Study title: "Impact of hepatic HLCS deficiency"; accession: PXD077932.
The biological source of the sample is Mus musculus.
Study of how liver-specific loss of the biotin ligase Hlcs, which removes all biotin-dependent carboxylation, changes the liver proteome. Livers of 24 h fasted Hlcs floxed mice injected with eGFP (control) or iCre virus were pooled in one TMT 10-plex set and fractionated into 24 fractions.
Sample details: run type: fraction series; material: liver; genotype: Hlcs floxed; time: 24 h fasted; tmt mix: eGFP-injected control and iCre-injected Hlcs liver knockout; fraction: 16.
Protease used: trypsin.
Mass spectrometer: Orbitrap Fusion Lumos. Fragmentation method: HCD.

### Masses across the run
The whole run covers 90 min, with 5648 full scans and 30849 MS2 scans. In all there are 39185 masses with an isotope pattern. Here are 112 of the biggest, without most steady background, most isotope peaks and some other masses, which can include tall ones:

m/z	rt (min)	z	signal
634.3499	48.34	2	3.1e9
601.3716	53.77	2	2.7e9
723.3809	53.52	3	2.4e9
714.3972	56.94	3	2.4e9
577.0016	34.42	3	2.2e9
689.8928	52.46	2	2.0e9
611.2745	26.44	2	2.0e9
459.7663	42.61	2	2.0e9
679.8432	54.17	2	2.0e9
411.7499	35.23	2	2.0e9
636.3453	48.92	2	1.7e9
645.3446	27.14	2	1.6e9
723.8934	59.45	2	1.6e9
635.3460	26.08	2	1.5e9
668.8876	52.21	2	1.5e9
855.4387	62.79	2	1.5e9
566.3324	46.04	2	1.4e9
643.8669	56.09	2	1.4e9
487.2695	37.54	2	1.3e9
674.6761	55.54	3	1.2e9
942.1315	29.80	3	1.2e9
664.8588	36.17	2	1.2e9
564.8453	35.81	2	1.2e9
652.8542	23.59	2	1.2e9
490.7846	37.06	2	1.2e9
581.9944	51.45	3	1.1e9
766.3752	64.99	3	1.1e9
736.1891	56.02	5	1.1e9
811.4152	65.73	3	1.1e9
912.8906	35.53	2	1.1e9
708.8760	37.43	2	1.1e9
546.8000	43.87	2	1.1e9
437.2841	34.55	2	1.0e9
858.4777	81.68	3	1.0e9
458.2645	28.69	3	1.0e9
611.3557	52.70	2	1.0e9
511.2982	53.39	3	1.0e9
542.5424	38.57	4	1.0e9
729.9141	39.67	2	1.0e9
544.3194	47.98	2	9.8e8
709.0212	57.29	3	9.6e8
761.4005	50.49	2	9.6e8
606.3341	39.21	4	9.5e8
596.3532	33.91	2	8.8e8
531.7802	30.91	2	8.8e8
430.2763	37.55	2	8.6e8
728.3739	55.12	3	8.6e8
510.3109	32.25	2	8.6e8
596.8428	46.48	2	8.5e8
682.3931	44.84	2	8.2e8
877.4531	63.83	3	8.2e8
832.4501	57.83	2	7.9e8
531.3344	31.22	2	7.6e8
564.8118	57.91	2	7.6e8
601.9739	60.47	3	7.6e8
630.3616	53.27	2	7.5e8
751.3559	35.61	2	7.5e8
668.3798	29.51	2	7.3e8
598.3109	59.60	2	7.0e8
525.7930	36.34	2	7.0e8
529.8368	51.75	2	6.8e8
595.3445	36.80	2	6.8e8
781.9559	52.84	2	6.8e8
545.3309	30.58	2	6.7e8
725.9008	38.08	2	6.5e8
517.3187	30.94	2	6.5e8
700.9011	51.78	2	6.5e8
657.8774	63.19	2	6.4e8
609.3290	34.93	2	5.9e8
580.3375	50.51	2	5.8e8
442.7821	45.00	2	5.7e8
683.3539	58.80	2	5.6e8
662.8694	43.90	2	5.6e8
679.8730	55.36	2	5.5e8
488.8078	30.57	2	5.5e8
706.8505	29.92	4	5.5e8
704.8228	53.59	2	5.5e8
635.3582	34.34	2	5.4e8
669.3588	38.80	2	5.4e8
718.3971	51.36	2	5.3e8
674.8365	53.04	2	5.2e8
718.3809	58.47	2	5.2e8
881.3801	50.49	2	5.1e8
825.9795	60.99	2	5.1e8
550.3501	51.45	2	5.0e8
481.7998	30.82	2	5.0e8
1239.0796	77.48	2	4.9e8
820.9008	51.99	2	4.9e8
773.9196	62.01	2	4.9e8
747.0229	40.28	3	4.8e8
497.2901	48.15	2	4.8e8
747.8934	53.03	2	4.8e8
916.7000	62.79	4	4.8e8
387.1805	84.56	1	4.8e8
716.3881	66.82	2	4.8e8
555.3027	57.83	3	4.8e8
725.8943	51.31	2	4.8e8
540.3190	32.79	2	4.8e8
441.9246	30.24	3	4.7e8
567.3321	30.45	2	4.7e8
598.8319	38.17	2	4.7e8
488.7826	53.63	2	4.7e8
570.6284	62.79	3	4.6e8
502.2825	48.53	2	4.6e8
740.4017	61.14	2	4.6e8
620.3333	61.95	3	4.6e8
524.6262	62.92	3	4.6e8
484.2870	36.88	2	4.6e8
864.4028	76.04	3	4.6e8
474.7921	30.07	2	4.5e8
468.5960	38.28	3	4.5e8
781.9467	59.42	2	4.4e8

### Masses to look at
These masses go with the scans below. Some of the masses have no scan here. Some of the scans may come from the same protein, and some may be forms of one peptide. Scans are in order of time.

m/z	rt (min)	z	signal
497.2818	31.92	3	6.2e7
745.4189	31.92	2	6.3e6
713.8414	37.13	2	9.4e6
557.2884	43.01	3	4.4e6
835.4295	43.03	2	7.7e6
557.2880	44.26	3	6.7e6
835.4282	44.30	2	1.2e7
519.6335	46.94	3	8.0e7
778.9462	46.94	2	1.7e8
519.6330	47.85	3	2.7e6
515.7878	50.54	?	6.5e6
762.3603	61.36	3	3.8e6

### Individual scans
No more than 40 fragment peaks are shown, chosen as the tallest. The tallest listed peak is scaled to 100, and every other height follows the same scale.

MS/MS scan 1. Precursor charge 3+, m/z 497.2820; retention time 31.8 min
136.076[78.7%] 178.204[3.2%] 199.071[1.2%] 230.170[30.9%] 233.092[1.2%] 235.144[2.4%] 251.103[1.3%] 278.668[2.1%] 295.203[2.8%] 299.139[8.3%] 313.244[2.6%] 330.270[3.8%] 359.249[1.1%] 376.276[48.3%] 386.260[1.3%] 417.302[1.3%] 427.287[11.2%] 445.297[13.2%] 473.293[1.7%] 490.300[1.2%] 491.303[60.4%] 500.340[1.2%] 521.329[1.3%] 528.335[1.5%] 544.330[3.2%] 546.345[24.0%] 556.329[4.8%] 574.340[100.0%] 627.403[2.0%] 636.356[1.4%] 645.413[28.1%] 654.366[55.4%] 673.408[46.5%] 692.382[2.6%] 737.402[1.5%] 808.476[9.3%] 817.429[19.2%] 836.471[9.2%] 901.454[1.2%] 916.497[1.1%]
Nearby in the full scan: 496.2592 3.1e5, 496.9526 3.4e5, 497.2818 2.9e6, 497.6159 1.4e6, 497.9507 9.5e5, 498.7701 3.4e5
Peak labels:
| m/z | ion |
|---|---|
| 574.340 | b3+ |
| 136.076 | imm(Y) |
| 491.303 | y2+ |
| 654.366 | y3+ |
| 376.276 | y1+ |
| 673.408 | b4+ |
| 230.170 | intact tag |
| 645.413 | a4+ |
| 546.345 | a3+ |
| 817.429 | y4+ |
| 445.297 | b2+ |
| 427.287 | b2-H2O+ |
| 808.476 | a5+ |
| 836.471 | b5+ |
| 556.329 | b3-H2O+ |
| 330.270 | a1+ |
| 278.668 | b3-H2O++ |
| 473.293 | y2-H2O+ |
| 636.356 | y3-H2O+ |
| 417.302 | a2+ |
| 359.249 | y1-NH3+ |
| 916.497 | y5+ |
Candidate sequences:
1) K(tmt)SEVYYDK(tmt) (90%)
2) (tmt)-KSEVYYDK(tmt) (5%)
From: 11-beta-hydroxysteroid dehydrogenase 1 (Hsd11b1, P50172)

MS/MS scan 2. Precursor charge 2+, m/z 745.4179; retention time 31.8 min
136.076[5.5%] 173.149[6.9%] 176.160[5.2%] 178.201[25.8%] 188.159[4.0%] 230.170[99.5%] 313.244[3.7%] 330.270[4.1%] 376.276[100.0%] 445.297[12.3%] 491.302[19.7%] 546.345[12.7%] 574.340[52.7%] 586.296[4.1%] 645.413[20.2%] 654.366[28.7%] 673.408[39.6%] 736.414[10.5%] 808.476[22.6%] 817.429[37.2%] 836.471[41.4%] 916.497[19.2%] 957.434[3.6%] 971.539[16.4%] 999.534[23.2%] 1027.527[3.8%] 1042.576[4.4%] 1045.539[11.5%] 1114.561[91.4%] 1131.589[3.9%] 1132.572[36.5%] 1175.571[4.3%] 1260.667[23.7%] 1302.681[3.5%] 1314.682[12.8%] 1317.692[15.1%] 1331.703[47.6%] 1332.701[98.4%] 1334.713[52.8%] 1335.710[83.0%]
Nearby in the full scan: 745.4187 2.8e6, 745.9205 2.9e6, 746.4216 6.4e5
The same neutral mass as scan 1, in a different charge state and at about the same time. Recurring here: that scan's b3+, b4+, b5+, y1+, y2+, y3+, y4+ and y5+.
Peak labels:
| m/z | ion |
|---|---|
| 376.276 | y1+ |
| 230.170 | intact tag |
| 1114.561 | b7+ |
| 574.340 | b3+ |
| 836.471 | b5+ |
| 673.408 | b4+ |
| 817.429 | y4+ |
| 1132.572 | y7+ |
| 654.366 | y3+ |
| 999.534 | b6+ |
| 808.476 | a5+ |
| 645.413 | a4+ |
| 491.302 | y2+ |
| 916.497 | y5+ |
| 971.539 | a6+ |
| 546.345 | a3+ |
| 445.297 | b2+ |
| 1045.539 | y6+ |
| 736.414 | prec-H2O++ |
| 136.076 | imm(Y) |
| 330.270 | a1+ |
| 1027.527 | y6-H2O+ |
Candidate sequences:
1) K(tmt)SEVYYDK(tmt) (90%)
2) (tmt)-KSEVYYDK(tmt) (5%)
From: 11-beta-hydroxysteroid dehydrogenase 1 (Hsd11b1, P50172)

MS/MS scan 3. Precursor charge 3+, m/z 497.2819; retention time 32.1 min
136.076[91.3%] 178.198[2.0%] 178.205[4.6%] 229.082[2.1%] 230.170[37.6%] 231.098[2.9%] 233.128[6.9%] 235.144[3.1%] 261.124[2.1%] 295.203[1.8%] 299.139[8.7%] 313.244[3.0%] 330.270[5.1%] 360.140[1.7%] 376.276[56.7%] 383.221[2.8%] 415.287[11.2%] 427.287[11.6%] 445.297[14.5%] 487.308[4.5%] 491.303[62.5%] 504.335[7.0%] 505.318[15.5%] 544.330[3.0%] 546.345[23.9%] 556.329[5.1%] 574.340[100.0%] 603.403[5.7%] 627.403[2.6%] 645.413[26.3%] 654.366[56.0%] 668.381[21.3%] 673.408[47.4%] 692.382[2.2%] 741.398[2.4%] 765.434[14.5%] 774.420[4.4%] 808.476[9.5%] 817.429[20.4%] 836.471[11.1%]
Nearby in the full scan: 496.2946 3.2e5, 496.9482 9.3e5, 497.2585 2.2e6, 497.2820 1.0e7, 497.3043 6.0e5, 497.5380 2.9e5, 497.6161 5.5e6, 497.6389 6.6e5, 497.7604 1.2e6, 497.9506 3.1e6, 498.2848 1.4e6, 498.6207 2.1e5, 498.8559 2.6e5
Same precursor as scan 1 and at about the same time. Recurring here: scan 1's b2+, b3+, b4+, b5+, y1+, y2+, y3+ and y4+.
Peak labels:
| m/z | ion |
|---|---|
| 574.340 | b3+ |
| 136.076 | imm(Y) |
| 491.303 | y2+ |
| 376.276 | y1+ |
| 654.366 | y3+ |
| 673.408 | b4+ |
| 230.170 | intact tag |
| 645.413 | a4+ |
| 546.345 | a3+ |
| 817.429 | y4+ |
| 445.297 | b2+ |
| 427.287 | b2-H2O+ |
| 836.471 | b5+ |
| 808.476 | a5+ |
| 556.329 | b3-H2O+ |
| 330.270 | a1+ |
Candidate sequences:
1) K(tmt)SEVYYDK(tmt) (95%)
From: 11-beta-hydroxysteroid dehydrogenase 1 (Hsd11b1, P50172)

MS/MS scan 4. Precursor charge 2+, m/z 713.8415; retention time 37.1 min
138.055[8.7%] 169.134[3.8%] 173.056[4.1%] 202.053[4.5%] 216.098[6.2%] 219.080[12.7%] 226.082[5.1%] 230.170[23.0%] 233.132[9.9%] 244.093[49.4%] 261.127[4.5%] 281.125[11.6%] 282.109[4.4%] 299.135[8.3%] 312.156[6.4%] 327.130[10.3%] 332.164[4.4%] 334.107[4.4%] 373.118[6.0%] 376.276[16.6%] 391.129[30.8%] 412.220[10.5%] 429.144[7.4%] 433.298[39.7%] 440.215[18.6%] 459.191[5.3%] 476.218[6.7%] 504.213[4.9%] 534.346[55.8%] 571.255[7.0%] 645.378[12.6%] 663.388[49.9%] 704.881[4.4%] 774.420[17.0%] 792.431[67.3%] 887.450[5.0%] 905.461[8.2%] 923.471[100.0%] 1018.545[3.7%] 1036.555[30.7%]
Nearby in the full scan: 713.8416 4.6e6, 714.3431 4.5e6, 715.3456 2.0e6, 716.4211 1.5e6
Peak labels:
| m/z | ion |
|---|---|
| 923.471 | y6+ |
| 792.431 | y5+ |
| 534.346 | y3+ |
| 663.388 | y4+ |
| 244.093 | b3+ |
| 433.298 | y2+ |
| 391.129 | b4+ |
| 1036.555 | y7+ |
| 230.170 | intact tag |
| 440.215 | b5-CH4SO+ |
| 774.420 | y5-H2O+ |
| 376.276 | y1+ |
| 219.080 | internal-AM(ox) |
| 645.378 | y4-H2O+ |
| 327.130 | b4-CH4SO+ |
| 233.132 | internal-M(ox)I-CO |
| 905.461 | y6-H2O+ |
| 571.255 | b6-CH4SO+ |
| 476.218 | a5+ |
| 216.098 | a3+ |
| 373.118 | b4-H2O+ |
| 226.082 | b3-H2O+ |
| 504.213 | b5+ |
| 261.127 | internal-M(ox)I |
| 334.107 | internal-DAM(ox) |
| 332.164 | internal-AM(ox)I |
| 173.056 | b2+ |
| 1018.545 | y7-H2O+ |
Candidate sequences:
1) GDAM(ox)IMEETGK(tmt) (99%)
From: Proliferation-associated protein 2G4 (Pa2g4, P50580)

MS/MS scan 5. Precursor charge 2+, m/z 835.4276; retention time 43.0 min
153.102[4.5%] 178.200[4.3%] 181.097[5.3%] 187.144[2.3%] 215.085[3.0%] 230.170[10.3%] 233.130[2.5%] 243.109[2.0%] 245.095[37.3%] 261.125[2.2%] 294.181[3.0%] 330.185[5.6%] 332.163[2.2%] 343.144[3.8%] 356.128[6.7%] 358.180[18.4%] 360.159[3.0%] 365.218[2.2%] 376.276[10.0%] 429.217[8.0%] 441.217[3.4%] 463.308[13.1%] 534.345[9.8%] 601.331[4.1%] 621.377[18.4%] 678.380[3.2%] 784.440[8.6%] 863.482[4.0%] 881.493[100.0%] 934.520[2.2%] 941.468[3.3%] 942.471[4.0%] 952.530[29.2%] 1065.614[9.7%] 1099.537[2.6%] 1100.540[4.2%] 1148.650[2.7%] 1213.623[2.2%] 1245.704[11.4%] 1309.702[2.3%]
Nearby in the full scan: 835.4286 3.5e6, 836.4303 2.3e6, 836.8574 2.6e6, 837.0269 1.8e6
Peak labels:
| m/z | ion |
|---|---|
| 881.493 | y6+ |
| 245.095 | internal-PM(ox) |
| 952.530 | y7+ |
| 358.180 | internal-PM(ox)I |
| 621.377 | y4+ |
| 463.308 | y2+ |
| 1245.704 | y10-CH4SO+ |
| 230.170 | intact tag |
| 376.276 | y1+ |
| 534.345 | y3+ |
| 1065.614 | y8+ |
| 784.440 | y5+ |
| 429.217 | internal-PM(ox)IA |
| 863.482 | y6-H2O+ |
| 343.144 | b3-H2O+ |
| 215.085 | b2-H2O+ |
| 1148.650 | y9-CH4SO+ |
| 233.130 | internal-M(ox)I-CO |
| 1309.702 | y10+ |
| 934.520 | y7-H2O+ |
| 332.163 | internal-M(ox)IA |
| 261.125 | internal-M(ox)I |
Candidate sequences:
1) MTQPM(ox)IAPYSASK(tmt) (90%)
2) MTQP(ox)MIAPYSASK(tmt) (5%)
From: 11-beta-hydroxysteroid dehydrogenase 1 (Hsd11b1, P50172)

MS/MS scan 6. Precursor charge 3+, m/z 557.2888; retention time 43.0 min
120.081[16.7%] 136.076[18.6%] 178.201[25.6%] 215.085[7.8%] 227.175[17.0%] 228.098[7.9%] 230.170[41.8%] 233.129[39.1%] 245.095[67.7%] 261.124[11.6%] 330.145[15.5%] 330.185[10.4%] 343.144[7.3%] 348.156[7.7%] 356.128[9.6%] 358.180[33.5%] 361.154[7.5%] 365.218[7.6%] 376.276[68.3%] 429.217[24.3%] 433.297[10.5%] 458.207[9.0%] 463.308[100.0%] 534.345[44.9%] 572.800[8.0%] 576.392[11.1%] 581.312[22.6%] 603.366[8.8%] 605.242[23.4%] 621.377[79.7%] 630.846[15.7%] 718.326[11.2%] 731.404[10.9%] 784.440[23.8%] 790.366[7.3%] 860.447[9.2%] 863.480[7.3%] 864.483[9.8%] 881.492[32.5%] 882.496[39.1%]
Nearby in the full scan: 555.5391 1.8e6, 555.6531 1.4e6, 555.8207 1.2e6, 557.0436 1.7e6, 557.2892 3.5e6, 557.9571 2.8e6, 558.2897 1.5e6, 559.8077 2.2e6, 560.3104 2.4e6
Same neutral mass as scan 5, in a different charge state and at about the same time. Shared peaks include that scan's y1+, y2+, y3+, y4+, y5+ and y6+.
Peak labels:
| m/z | ion |
|---|---|
| 463.308 | y2+ |
| 621.377 | y4+ |
| 376.276 | y1+ |
| 245.095 | internal-PM(ox) |
| 534.345 | y3+ |
| 230.170 | intact tag |
| 233.129 | internal-PY-CO |
| 358.180 | internal-PM(ox)I |
| 881.492 | y6+ |
| 429.217 | internal-PM(ox)IA |
| 784.440 | y5+ |
| 605.242 | b5+ |
| 136.076 | imm(Y) |
| 330.145 | internal-PYS-H2O |
| 261.124 | internal-PY |
| 718.326 | b6+ |
| 458.207 | b4+ |
| 603.366 | y4-H2O+ |
| 215.085 | b2-H2O+ |
| 348.156 | internal-PYS |
| 361.154 | b3+ |
| 863.480 | y6-H2O+ |
| 343.144 | b3-H2O+ |
Candidate sequences:
1) MTQPM(ox)IAPYSASK(tmt) (98%)
From: 11-beta-hydroxysteroid dehydrogenase 1 (Hsd11b1, P50172)

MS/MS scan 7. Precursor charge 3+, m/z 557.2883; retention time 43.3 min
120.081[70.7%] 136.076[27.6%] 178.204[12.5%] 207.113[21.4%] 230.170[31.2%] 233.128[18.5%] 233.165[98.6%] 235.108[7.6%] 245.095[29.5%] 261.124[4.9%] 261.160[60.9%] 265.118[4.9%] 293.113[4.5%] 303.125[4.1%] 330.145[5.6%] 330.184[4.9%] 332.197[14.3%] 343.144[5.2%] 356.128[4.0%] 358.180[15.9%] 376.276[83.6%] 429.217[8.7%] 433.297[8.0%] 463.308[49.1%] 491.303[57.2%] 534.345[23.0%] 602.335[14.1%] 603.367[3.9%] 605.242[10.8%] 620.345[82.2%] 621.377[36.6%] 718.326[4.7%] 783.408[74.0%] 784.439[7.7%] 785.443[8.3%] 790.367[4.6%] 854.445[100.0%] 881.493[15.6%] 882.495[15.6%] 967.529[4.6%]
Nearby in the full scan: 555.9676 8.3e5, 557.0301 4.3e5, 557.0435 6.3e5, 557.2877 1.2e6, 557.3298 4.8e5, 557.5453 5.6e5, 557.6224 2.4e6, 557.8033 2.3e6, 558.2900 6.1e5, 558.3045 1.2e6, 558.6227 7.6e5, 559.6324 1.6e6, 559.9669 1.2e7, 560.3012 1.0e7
Same precursor as scan 6 and at about the same time. Recurring here: that scan's b5+, b6+, y1+, y2+, y3+, y4+, y5+ and y6+.
Peak labels:
| m/z | ion |
|---|---|
| 376.276 | y1+ |
| 463.308 | y2+ |
| 621.377 | y4+ |
| 230.170 | intact tag |
| 136.076 | imm(Y) |
| 534.345 | y3+ |
| 358.180 | internal-PM(ox)I |
| 881.493 | y6+ |
| 882.495 | y6+ 13C |
| 605.242 | b5+ |
| 429.217 | internal-PM(ox)IA |
| 784.439 | y5+ |
| 343.144 | b3-H2O+ |
| 718.326 | b6+ |
| 603.367 | y4-H2O+ |
Candidate sequences:
1) MTQPM(ox)IAPYSASK(tmt) (90%)
From: 11-beta-hydroxysteroid dehydrogenase 1 (Hsd11b1, P50172)

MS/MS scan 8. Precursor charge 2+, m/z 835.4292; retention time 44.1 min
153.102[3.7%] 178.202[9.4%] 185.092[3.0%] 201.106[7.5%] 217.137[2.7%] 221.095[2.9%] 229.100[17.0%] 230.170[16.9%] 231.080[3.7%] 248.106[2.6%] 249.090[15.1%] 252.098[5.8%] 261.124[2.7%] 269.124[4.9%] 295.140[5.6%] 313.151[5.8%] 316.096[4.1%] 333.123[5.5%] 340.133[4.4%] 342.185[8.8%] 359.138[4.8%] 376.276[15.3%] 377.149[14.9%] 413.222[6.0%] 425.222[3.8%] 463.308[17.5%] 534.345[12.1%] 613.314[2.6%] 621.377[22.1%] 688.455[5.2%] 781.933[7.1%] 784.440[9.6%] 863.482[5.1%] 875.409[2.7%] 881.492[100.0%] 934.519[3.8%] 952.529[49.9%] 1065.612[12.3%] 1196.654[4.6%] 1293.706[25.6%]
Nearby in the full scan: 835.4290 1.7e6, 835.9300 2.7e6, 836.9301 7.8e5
The same neutral mass as scan 6, in a different charge state. A modification may sit on another residue here, which would move the fragments between the two sites. Shared peaks include scan 6's y1+, y2+, y3+, y4+, y5+ and y6+.
Peak labels:
| m/z | ion |
|---|---|
| 881.492 | y6+ |
| 952.529 | y7+ |
| 1293.706 | y10+ |
| 621.377 | y4+ |
| 463.308 | y2+ |
| 229.100 | internal-PM |
| 230.170 | intact tag |
| 376.276 | y1+ |
| 249.090 | b2+ |
| 377.149 | b3+ |
| 1065.612 | y8+ |
| 534.345 | y3+ |
| 784.440 | y5+ |
| 342.185 | internal-PMI |
| 201.106 | internal-PM-CO |
| 413.222 | internal-PMIA |
| 313.151 | b3-CH4SO+ |
| 863.482 | y6-H2O+ |
| 359.138 | b3-H2O+ |
| 1196.654 | y9+ |
| 934.519 | y7-H2O+ |
| 231.080 | b2-H2O+ |
| 185.092 | b2-CH4SO+ |
| 221.095 | a2+ |
| 261.124 | internal-PY |
Candidate sequences:
1) M(ox)TQPMIAPYSASK(tmt) (99%)
From: 11-beta-hydroxysteroid dehydrogenase 1 (Hsd11b1, P50172)

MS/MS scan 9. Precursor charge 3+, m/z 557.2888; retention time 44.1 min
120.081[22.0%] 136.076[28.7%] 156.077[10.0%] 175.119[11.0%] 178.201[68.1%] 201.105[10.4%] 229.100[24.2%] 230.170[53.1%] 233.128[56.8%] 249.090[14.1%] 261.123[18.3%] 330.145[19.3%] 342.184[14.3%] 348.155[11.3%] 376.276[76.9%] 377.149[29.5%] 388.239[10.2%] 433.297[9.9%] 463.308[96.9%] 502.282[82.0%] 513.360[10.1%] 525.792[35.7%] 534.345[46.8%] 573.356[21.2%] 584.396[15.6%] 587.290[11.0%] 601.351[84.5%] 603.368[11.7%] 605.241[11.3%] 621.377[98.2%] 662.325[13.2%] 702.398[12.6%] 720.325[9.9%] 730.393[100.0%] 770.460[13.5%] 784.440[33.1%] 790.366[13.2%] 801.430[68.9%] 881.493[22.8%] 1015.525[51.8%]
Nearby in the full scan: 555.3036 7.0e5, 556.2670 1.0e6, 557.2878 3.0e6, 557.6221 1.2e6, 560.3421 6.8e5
Same precursor as scan 6. A modification may sit on another residue here, which would move the fragments between the two sites. The peaks in common include that scan's b5+, y1+, y2+, y3+, y4+, y5+ and y6+.
Peak labels:
| m/z | ion |
|---|---|
| 621.377 | y4+ |
| 463.308 | y2+ |
| 376.276 | y1+ |
| 230.170 | intact tag |
| 534.345 | y3+ |
| 784.440 | y5+ |
| 377.149 | b3+ |
| 136.076 | imm(Y) |
| 881.493 | y6+ |
| 330.145 | internal-PYS-H2O |
| 342.184 | internal-PMI |
| 249.090 | b2+ |
| 603.368 | y4-H2O+ |
| 605.241 | b5+ |
| 348.155 | internal-PYS |
Candidate sequences:
1) M(ox)TQPMIAPYSASK(tmt) (99%)
From: 11-beta-hydroxysteroid dehydrogenase 1 (Hsd11b1, P50172)

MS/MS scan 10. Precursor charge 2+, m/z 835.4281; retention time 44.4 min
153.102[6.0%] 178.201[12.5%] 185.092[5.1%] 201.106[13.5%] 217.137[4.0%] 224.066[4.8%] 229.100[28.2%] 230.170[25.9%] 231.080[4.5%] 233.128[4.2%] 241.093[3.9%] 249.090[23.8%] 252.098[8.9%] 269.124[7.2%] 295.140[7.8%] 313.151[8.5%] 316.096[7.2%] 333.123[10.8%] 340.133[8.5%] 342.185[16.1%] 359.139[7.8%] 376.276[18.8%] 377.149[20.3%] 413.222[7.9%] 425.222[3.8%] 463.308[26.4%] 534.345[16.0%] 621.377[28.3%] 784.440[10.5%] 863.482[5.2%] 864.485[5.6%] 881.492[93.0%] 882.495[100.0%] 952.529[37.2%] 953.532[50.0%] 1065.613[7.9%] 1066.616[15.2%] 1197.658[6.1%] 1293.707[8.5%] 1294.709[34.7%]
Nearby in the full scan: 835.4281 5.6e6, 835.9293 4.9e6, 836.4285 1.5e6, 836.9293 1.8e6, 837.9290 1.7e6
Same precursor as scan 5. A modification may sit on another residue here, which would move the fragments between the two sites. Shared peaks include that scan's y1+, y2+, y3+, y4+, y5+, y6+, y7+ and y8+.
Peak labels:
| m/z | ion |
|---|---|
| 882.495 | y6+ 13C |
| 881.492 | y6+ |
| 952.529 | y7+ |
| 621.377 | y4+ |
| 229.100 | internal-PM |
| 463.308 | y2+ |
| 230.170 | intact tag |
| 249.090 | b2+ |
| 377.149 | b3+ |
| 376.276 | y1+ |
| 342.185 | internal-PMI |
| 534.345 | y3+ |
| 201.106 | internal-PM-CO |
| 784.440 | y5+ |
| 313.151 | b3-CH4SO+ |
| 1293.707 | y10+ |
| 1065.613 | y8+ |
| 413.222 | internal-PMIA |
| 359.139 | b3-H2O+ |
| 864.485 | y6-H2O+ 13C |
| 863.482 | y6-H2O+ |
| 185.092 | b2-CH4SO+ |
| 231.080 | b2-H2O+ |
Candidate sequences:
1) M(ox)TQPMIAPYSASK(tmt) (99%)
From: 11-beta-hydroxysteroid dehydrogenase 1 (Hsd11b1, P50172)

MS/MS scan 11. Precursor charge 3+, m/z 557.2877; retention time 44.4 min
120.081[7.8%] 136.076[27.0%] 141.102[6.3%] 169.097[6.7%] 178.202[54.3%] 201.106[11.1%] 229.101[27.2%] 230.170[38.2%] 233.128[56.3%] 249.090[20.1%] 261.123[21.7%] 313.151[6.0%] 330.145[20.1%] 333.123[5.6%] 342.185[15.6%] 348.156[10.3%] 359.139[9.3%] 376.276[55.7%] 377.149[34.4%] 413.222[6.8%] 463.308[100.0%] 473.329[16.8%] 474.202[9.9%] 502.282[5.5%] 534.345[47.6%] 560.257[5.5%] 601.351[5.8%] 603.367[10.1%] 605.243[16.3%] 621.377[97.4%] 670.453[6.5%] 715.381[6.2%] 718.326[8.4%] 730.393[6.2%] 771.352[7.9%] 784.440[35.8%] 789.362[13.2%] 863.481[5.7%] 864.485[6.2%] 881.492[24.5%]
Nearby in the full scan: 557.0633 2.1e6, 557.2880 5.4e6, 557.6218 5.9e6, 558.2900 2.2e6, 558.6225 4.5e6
Same neutral mass as scan 10, in a different charge state and at about the same time. The peaks in common include scan 10's b2+, b3+, y1+, y2+, y3+, y4+, y5+ and y6+.
Peak labels:
| m/z | ion |
|---|---|
| 463.308 | y2+ |
| 621.377 | y4+ |
| 233.128 | internal-PY-CO |
| 376.276 | y1+ |
| 534.345 | y3+ |
| 230.170 | intact tag |
| 784.440 | y5+ |
| 377.149 | b3+ |
| 229.101 | internal-PM |
| 136.076 | imm(Y) |
| 881.492 | y6+ |
| 261.123 | internal-PY |
| 330.145 | internal-PYS-H2O |
| 249.090 | b2+ |
| 605.243 | b5+ |
| 342.185 | internal-PMI |
| 789.362 | b7+ |
| 201.106 | internal-PM-CO |
| 348.156 | internal-PYS |
| 603.367 | y4-H2O+ |
| 474.202 | b4+ |
| 359.139 | b3-H2O+ |
| 718.326 | b6+ |
| 771.352 | b7-H2O+ |
| 413.222 | internal-PMIA |
| 169.097 | internal-AP |
| 141.102 | internal-AP-CO |
| 864.485 | y6-H2O+ 13C |
| 313.151 | b3-CH4SO+ |
| 863.481 | y6-H2O+ |
Candidate sequences:
1) M(ox)TQPMIAPYSASK(tmt) (99%)
From: 11-beta-hydroxysteroid dehydrogenase 1 (Hsd11b1, P50172)

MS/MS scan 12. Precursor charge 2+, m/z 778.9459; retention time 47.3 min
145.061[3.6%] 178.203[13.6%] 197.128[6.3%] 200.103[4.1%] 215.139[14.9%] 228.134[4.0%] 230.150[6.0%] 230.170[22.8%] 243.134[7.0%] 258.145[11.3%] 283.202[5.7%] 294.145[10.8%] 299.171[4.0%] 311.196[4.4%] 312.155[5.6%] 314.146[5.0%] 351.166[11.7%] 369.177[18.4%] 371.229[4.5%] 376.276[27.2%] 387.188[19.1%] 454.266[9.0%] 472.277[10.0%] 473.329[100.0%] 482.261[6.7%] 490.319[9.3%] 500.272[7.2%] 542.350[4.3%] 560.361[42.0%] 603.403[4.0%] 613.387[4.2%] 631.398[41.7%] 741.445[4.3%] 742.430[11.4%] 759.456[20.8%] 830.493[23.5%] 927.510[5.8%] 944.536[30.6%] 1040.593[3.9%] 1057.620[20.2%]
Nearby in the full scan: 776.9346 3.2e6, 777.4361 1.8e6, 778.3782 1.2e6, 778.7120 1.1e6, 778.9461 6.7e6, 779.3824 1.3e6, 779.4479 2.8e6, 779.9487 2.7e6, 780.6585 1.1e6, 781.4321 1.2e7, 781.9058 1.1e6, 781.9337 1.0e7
Peak labels:
| m/z | ion |
|---|---|
| 473.329 | y2+ |
| 560.361 | y3+ |
| 631.398 | y4+ |
| 944.536 | y7+ |
| 376.276 | y1+ |
| 830.493 | y6+ |
| 230.170 | intact tag |
| 759.456 | y5+ |
| 1057.620 | y8+ |
| 387.188 | b4+ |
| 369.177 | b4-H2O+ |
| 215.139 | a2+ |
| 742.430 | y5-NH3+ |
| 258.145 | internal-ISG |
| 472.277 | a5+ |
| 500.272 | b5+ |
| 243.134 | b2+ |
| 482.261 | b5-H2O+ |
| 927.510 | y7-NH3+ |
| 312.155 | b3-H2O+ |
| 314.146 | internal-NAQ |
| 371.229 | internal-ISGI |
| 741.445 | y5-H2O+ |
| 542.350 | y3-H2O+ |
| 613.387 | y4-H2O+ |
| 200.103 | internal-AQ |
| 228.134 | internal-IN |
| 299.171 | internal-INA |
| 1040.593 | y8-NH3+ |
| 145.061 | internal-SG |
Candidate sequences:
1) EISGIINAQASPK(tmt) (99%)
From: 11-beta-hydroxysteroid dehydrogenase 1 (Hsd11b1, P50172)

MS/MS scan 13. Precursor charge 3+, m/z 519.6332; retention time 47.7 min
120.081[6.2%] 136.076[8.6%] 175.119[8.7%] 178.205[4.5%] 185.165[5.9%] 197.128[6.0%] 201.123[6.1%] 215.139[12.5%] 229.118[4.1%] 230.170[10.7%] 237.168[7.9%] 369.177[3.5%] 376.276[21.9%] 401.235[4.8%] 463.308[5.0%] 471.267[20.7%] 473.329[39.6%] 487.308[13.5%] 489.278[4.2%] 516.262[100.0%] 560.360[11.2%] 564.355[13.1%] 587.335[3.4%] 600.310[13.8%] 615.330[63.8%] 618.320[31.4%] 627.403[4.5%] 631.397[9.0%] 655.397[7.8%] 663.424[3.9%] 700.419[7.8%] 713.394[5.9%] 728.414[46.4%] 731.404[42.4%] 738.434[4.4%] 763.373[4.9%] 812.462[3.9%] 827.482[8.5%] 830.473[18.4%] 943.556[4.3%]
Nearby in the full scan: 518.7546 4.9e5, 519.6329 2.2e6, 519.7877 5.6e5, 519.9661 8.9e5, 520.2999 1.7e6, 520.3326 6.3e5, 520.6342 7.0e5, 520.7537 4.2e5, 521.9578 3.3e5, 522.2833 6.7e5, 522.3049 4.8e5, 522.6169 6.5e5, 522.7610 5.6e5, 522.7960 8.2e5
Same neutral mass as scan 12, at another charge and at about the same time. Shared peaks include that scan's y1+, y2+, y3+ and y4+.
Peak labels:
| m/z | ion |
|---|---|
| 473.329 | y2+ |
| 376.276 | y1+ |
| 215.139 | a2+ |
| 560.360 | y3+ |
| 230.170 | intact tag |
| 631.397 | y4+ |
| 237.168 | y2++ |
| 369.177 | b4-H2O+ |
Candidate sequences:
1) EISGIINAQASPK(tmt) (80%)
From: 11-beta-hydroxysteroid dehydrogenase 1 (Hsd11b1, P50172), if the peptide is right

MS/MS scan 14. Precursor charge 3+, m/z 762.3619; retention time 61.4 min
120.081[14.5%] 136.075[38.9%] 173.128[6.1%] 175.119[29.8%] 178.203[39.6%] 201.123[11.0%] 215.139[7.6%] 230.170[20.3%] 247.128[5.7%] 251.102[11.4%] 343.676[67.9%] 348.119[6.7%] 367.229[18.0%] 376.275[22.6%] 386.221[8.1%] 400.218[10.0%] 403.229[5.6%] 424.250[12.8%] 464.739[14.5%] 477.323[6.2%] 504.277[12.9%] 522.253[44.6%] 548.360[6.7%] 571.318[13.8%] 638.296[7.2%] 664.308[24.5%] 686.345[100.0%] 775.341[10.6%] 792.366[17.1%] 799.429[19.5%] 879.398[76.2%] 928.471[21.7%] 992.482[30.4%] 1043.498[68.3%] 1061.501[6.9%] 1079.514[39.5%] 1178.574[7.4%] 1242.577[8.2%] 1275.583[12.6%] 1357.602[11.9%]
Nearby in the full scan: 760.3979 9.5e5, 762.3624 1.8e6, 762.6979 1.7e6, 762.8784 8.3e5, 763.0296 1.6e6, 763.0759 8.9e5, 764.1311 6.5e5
Peak labels:
| m/z | ion |
|---|---|
| 686.345 | b4+ |
| 879.398 | y7+ |
| 1043.498 | b7+ |
| 343.676 | b4++ |
| 522.253 | b7++ |
| 1079.514 | y9+ |
| 136.075 | imm(Y) |
| 992.482 | y8+ |
| 175.119 | y1+ |
| 664.308 | y5+ |
| 928.471 | b6+ |
| 230.170 | intact tag |
| 799.429 | b5+ |
| 367.229 | b1+ |
| 792.366 | y6+ |
| 120.081 | imm(F) |
| 464.739 | b6++ |
| 571.318 | b3+ |
| 504.277 | y4+ |
| 424.250 | b2+ |
| 1275.583 | b9-H2O+ |
| 1357.602 | y11+ |
| 251.102 | internal-YS |
| 201.123 | internal-SL |
| 775.341 | y6-NH3+ |
| 400.218 | b5++ |
| 1242.577 | y10+ |
| 215.139 | internal-TL |
| 638.296 | b9-H2O++ |
| 1061.501 | y9-H2O+ |
| 173.128 | internal-SL-CO |
| 403.229 | y3+ |
Candidate sequences:
1) (tmt)-HGFDLEDYSLSQC(cam)TLDR (99%)
From: ATP-binding cassette sub-family A member 6 (Abca6, Q8K441)

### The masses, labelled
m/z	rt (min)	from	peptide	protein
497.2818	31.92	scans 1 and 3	K(tmt)SEVYYDK(tmt)	Hsd11b1
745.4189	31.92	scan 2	K(tmt)SEVYYDK(tmt) (site uncertain)	Hsd11b1
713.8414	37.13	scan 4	GDAM(ox)IMEETGK(tmt)	Pa2g4
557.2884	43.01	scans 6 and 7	MTQPM(ox)IAPYSASK(tmt)	Hsd11b1
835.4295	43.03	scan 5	MTQPM(ox)IAPYSASK(tmt) (site uncertain)	Hsd11b1
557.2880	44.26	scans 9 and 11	M(ox)TQPMIAPYSASK(tmt)	Hsd11b1
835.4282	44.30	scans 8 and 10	M(ox)TQPMIAPYSASK(tmt)	Hsd11b1
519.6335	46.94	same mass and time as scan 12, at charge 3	EISGIINAQASPK(tmt)	Hsd11b1
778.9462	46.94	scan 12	EISGIINAQASPK(tmt)	Hsd11b1
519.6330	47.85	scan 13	EISGIINAQASPK(tmt) (uncertain)	Hsd11b1, if the peptide is right
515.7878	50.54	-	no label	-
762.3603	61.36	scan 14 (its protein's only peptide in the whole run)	(tmt)-HGFDLEDYSLSQC(cam)TLDR	Abca6 (rests on one peptide)

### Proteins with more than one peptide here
- Scans 1, 2, 3, 5, 6, 7, 8, 9, 10, 11 and 12: 3 peptides of 11-beta-hydroxysteroid dehydrogenase 1 (Hsd11b1, P50172). These scans cover residues 175-187, 226-238 and 253-260 of its 292 residues. Scan 13 may belong here too.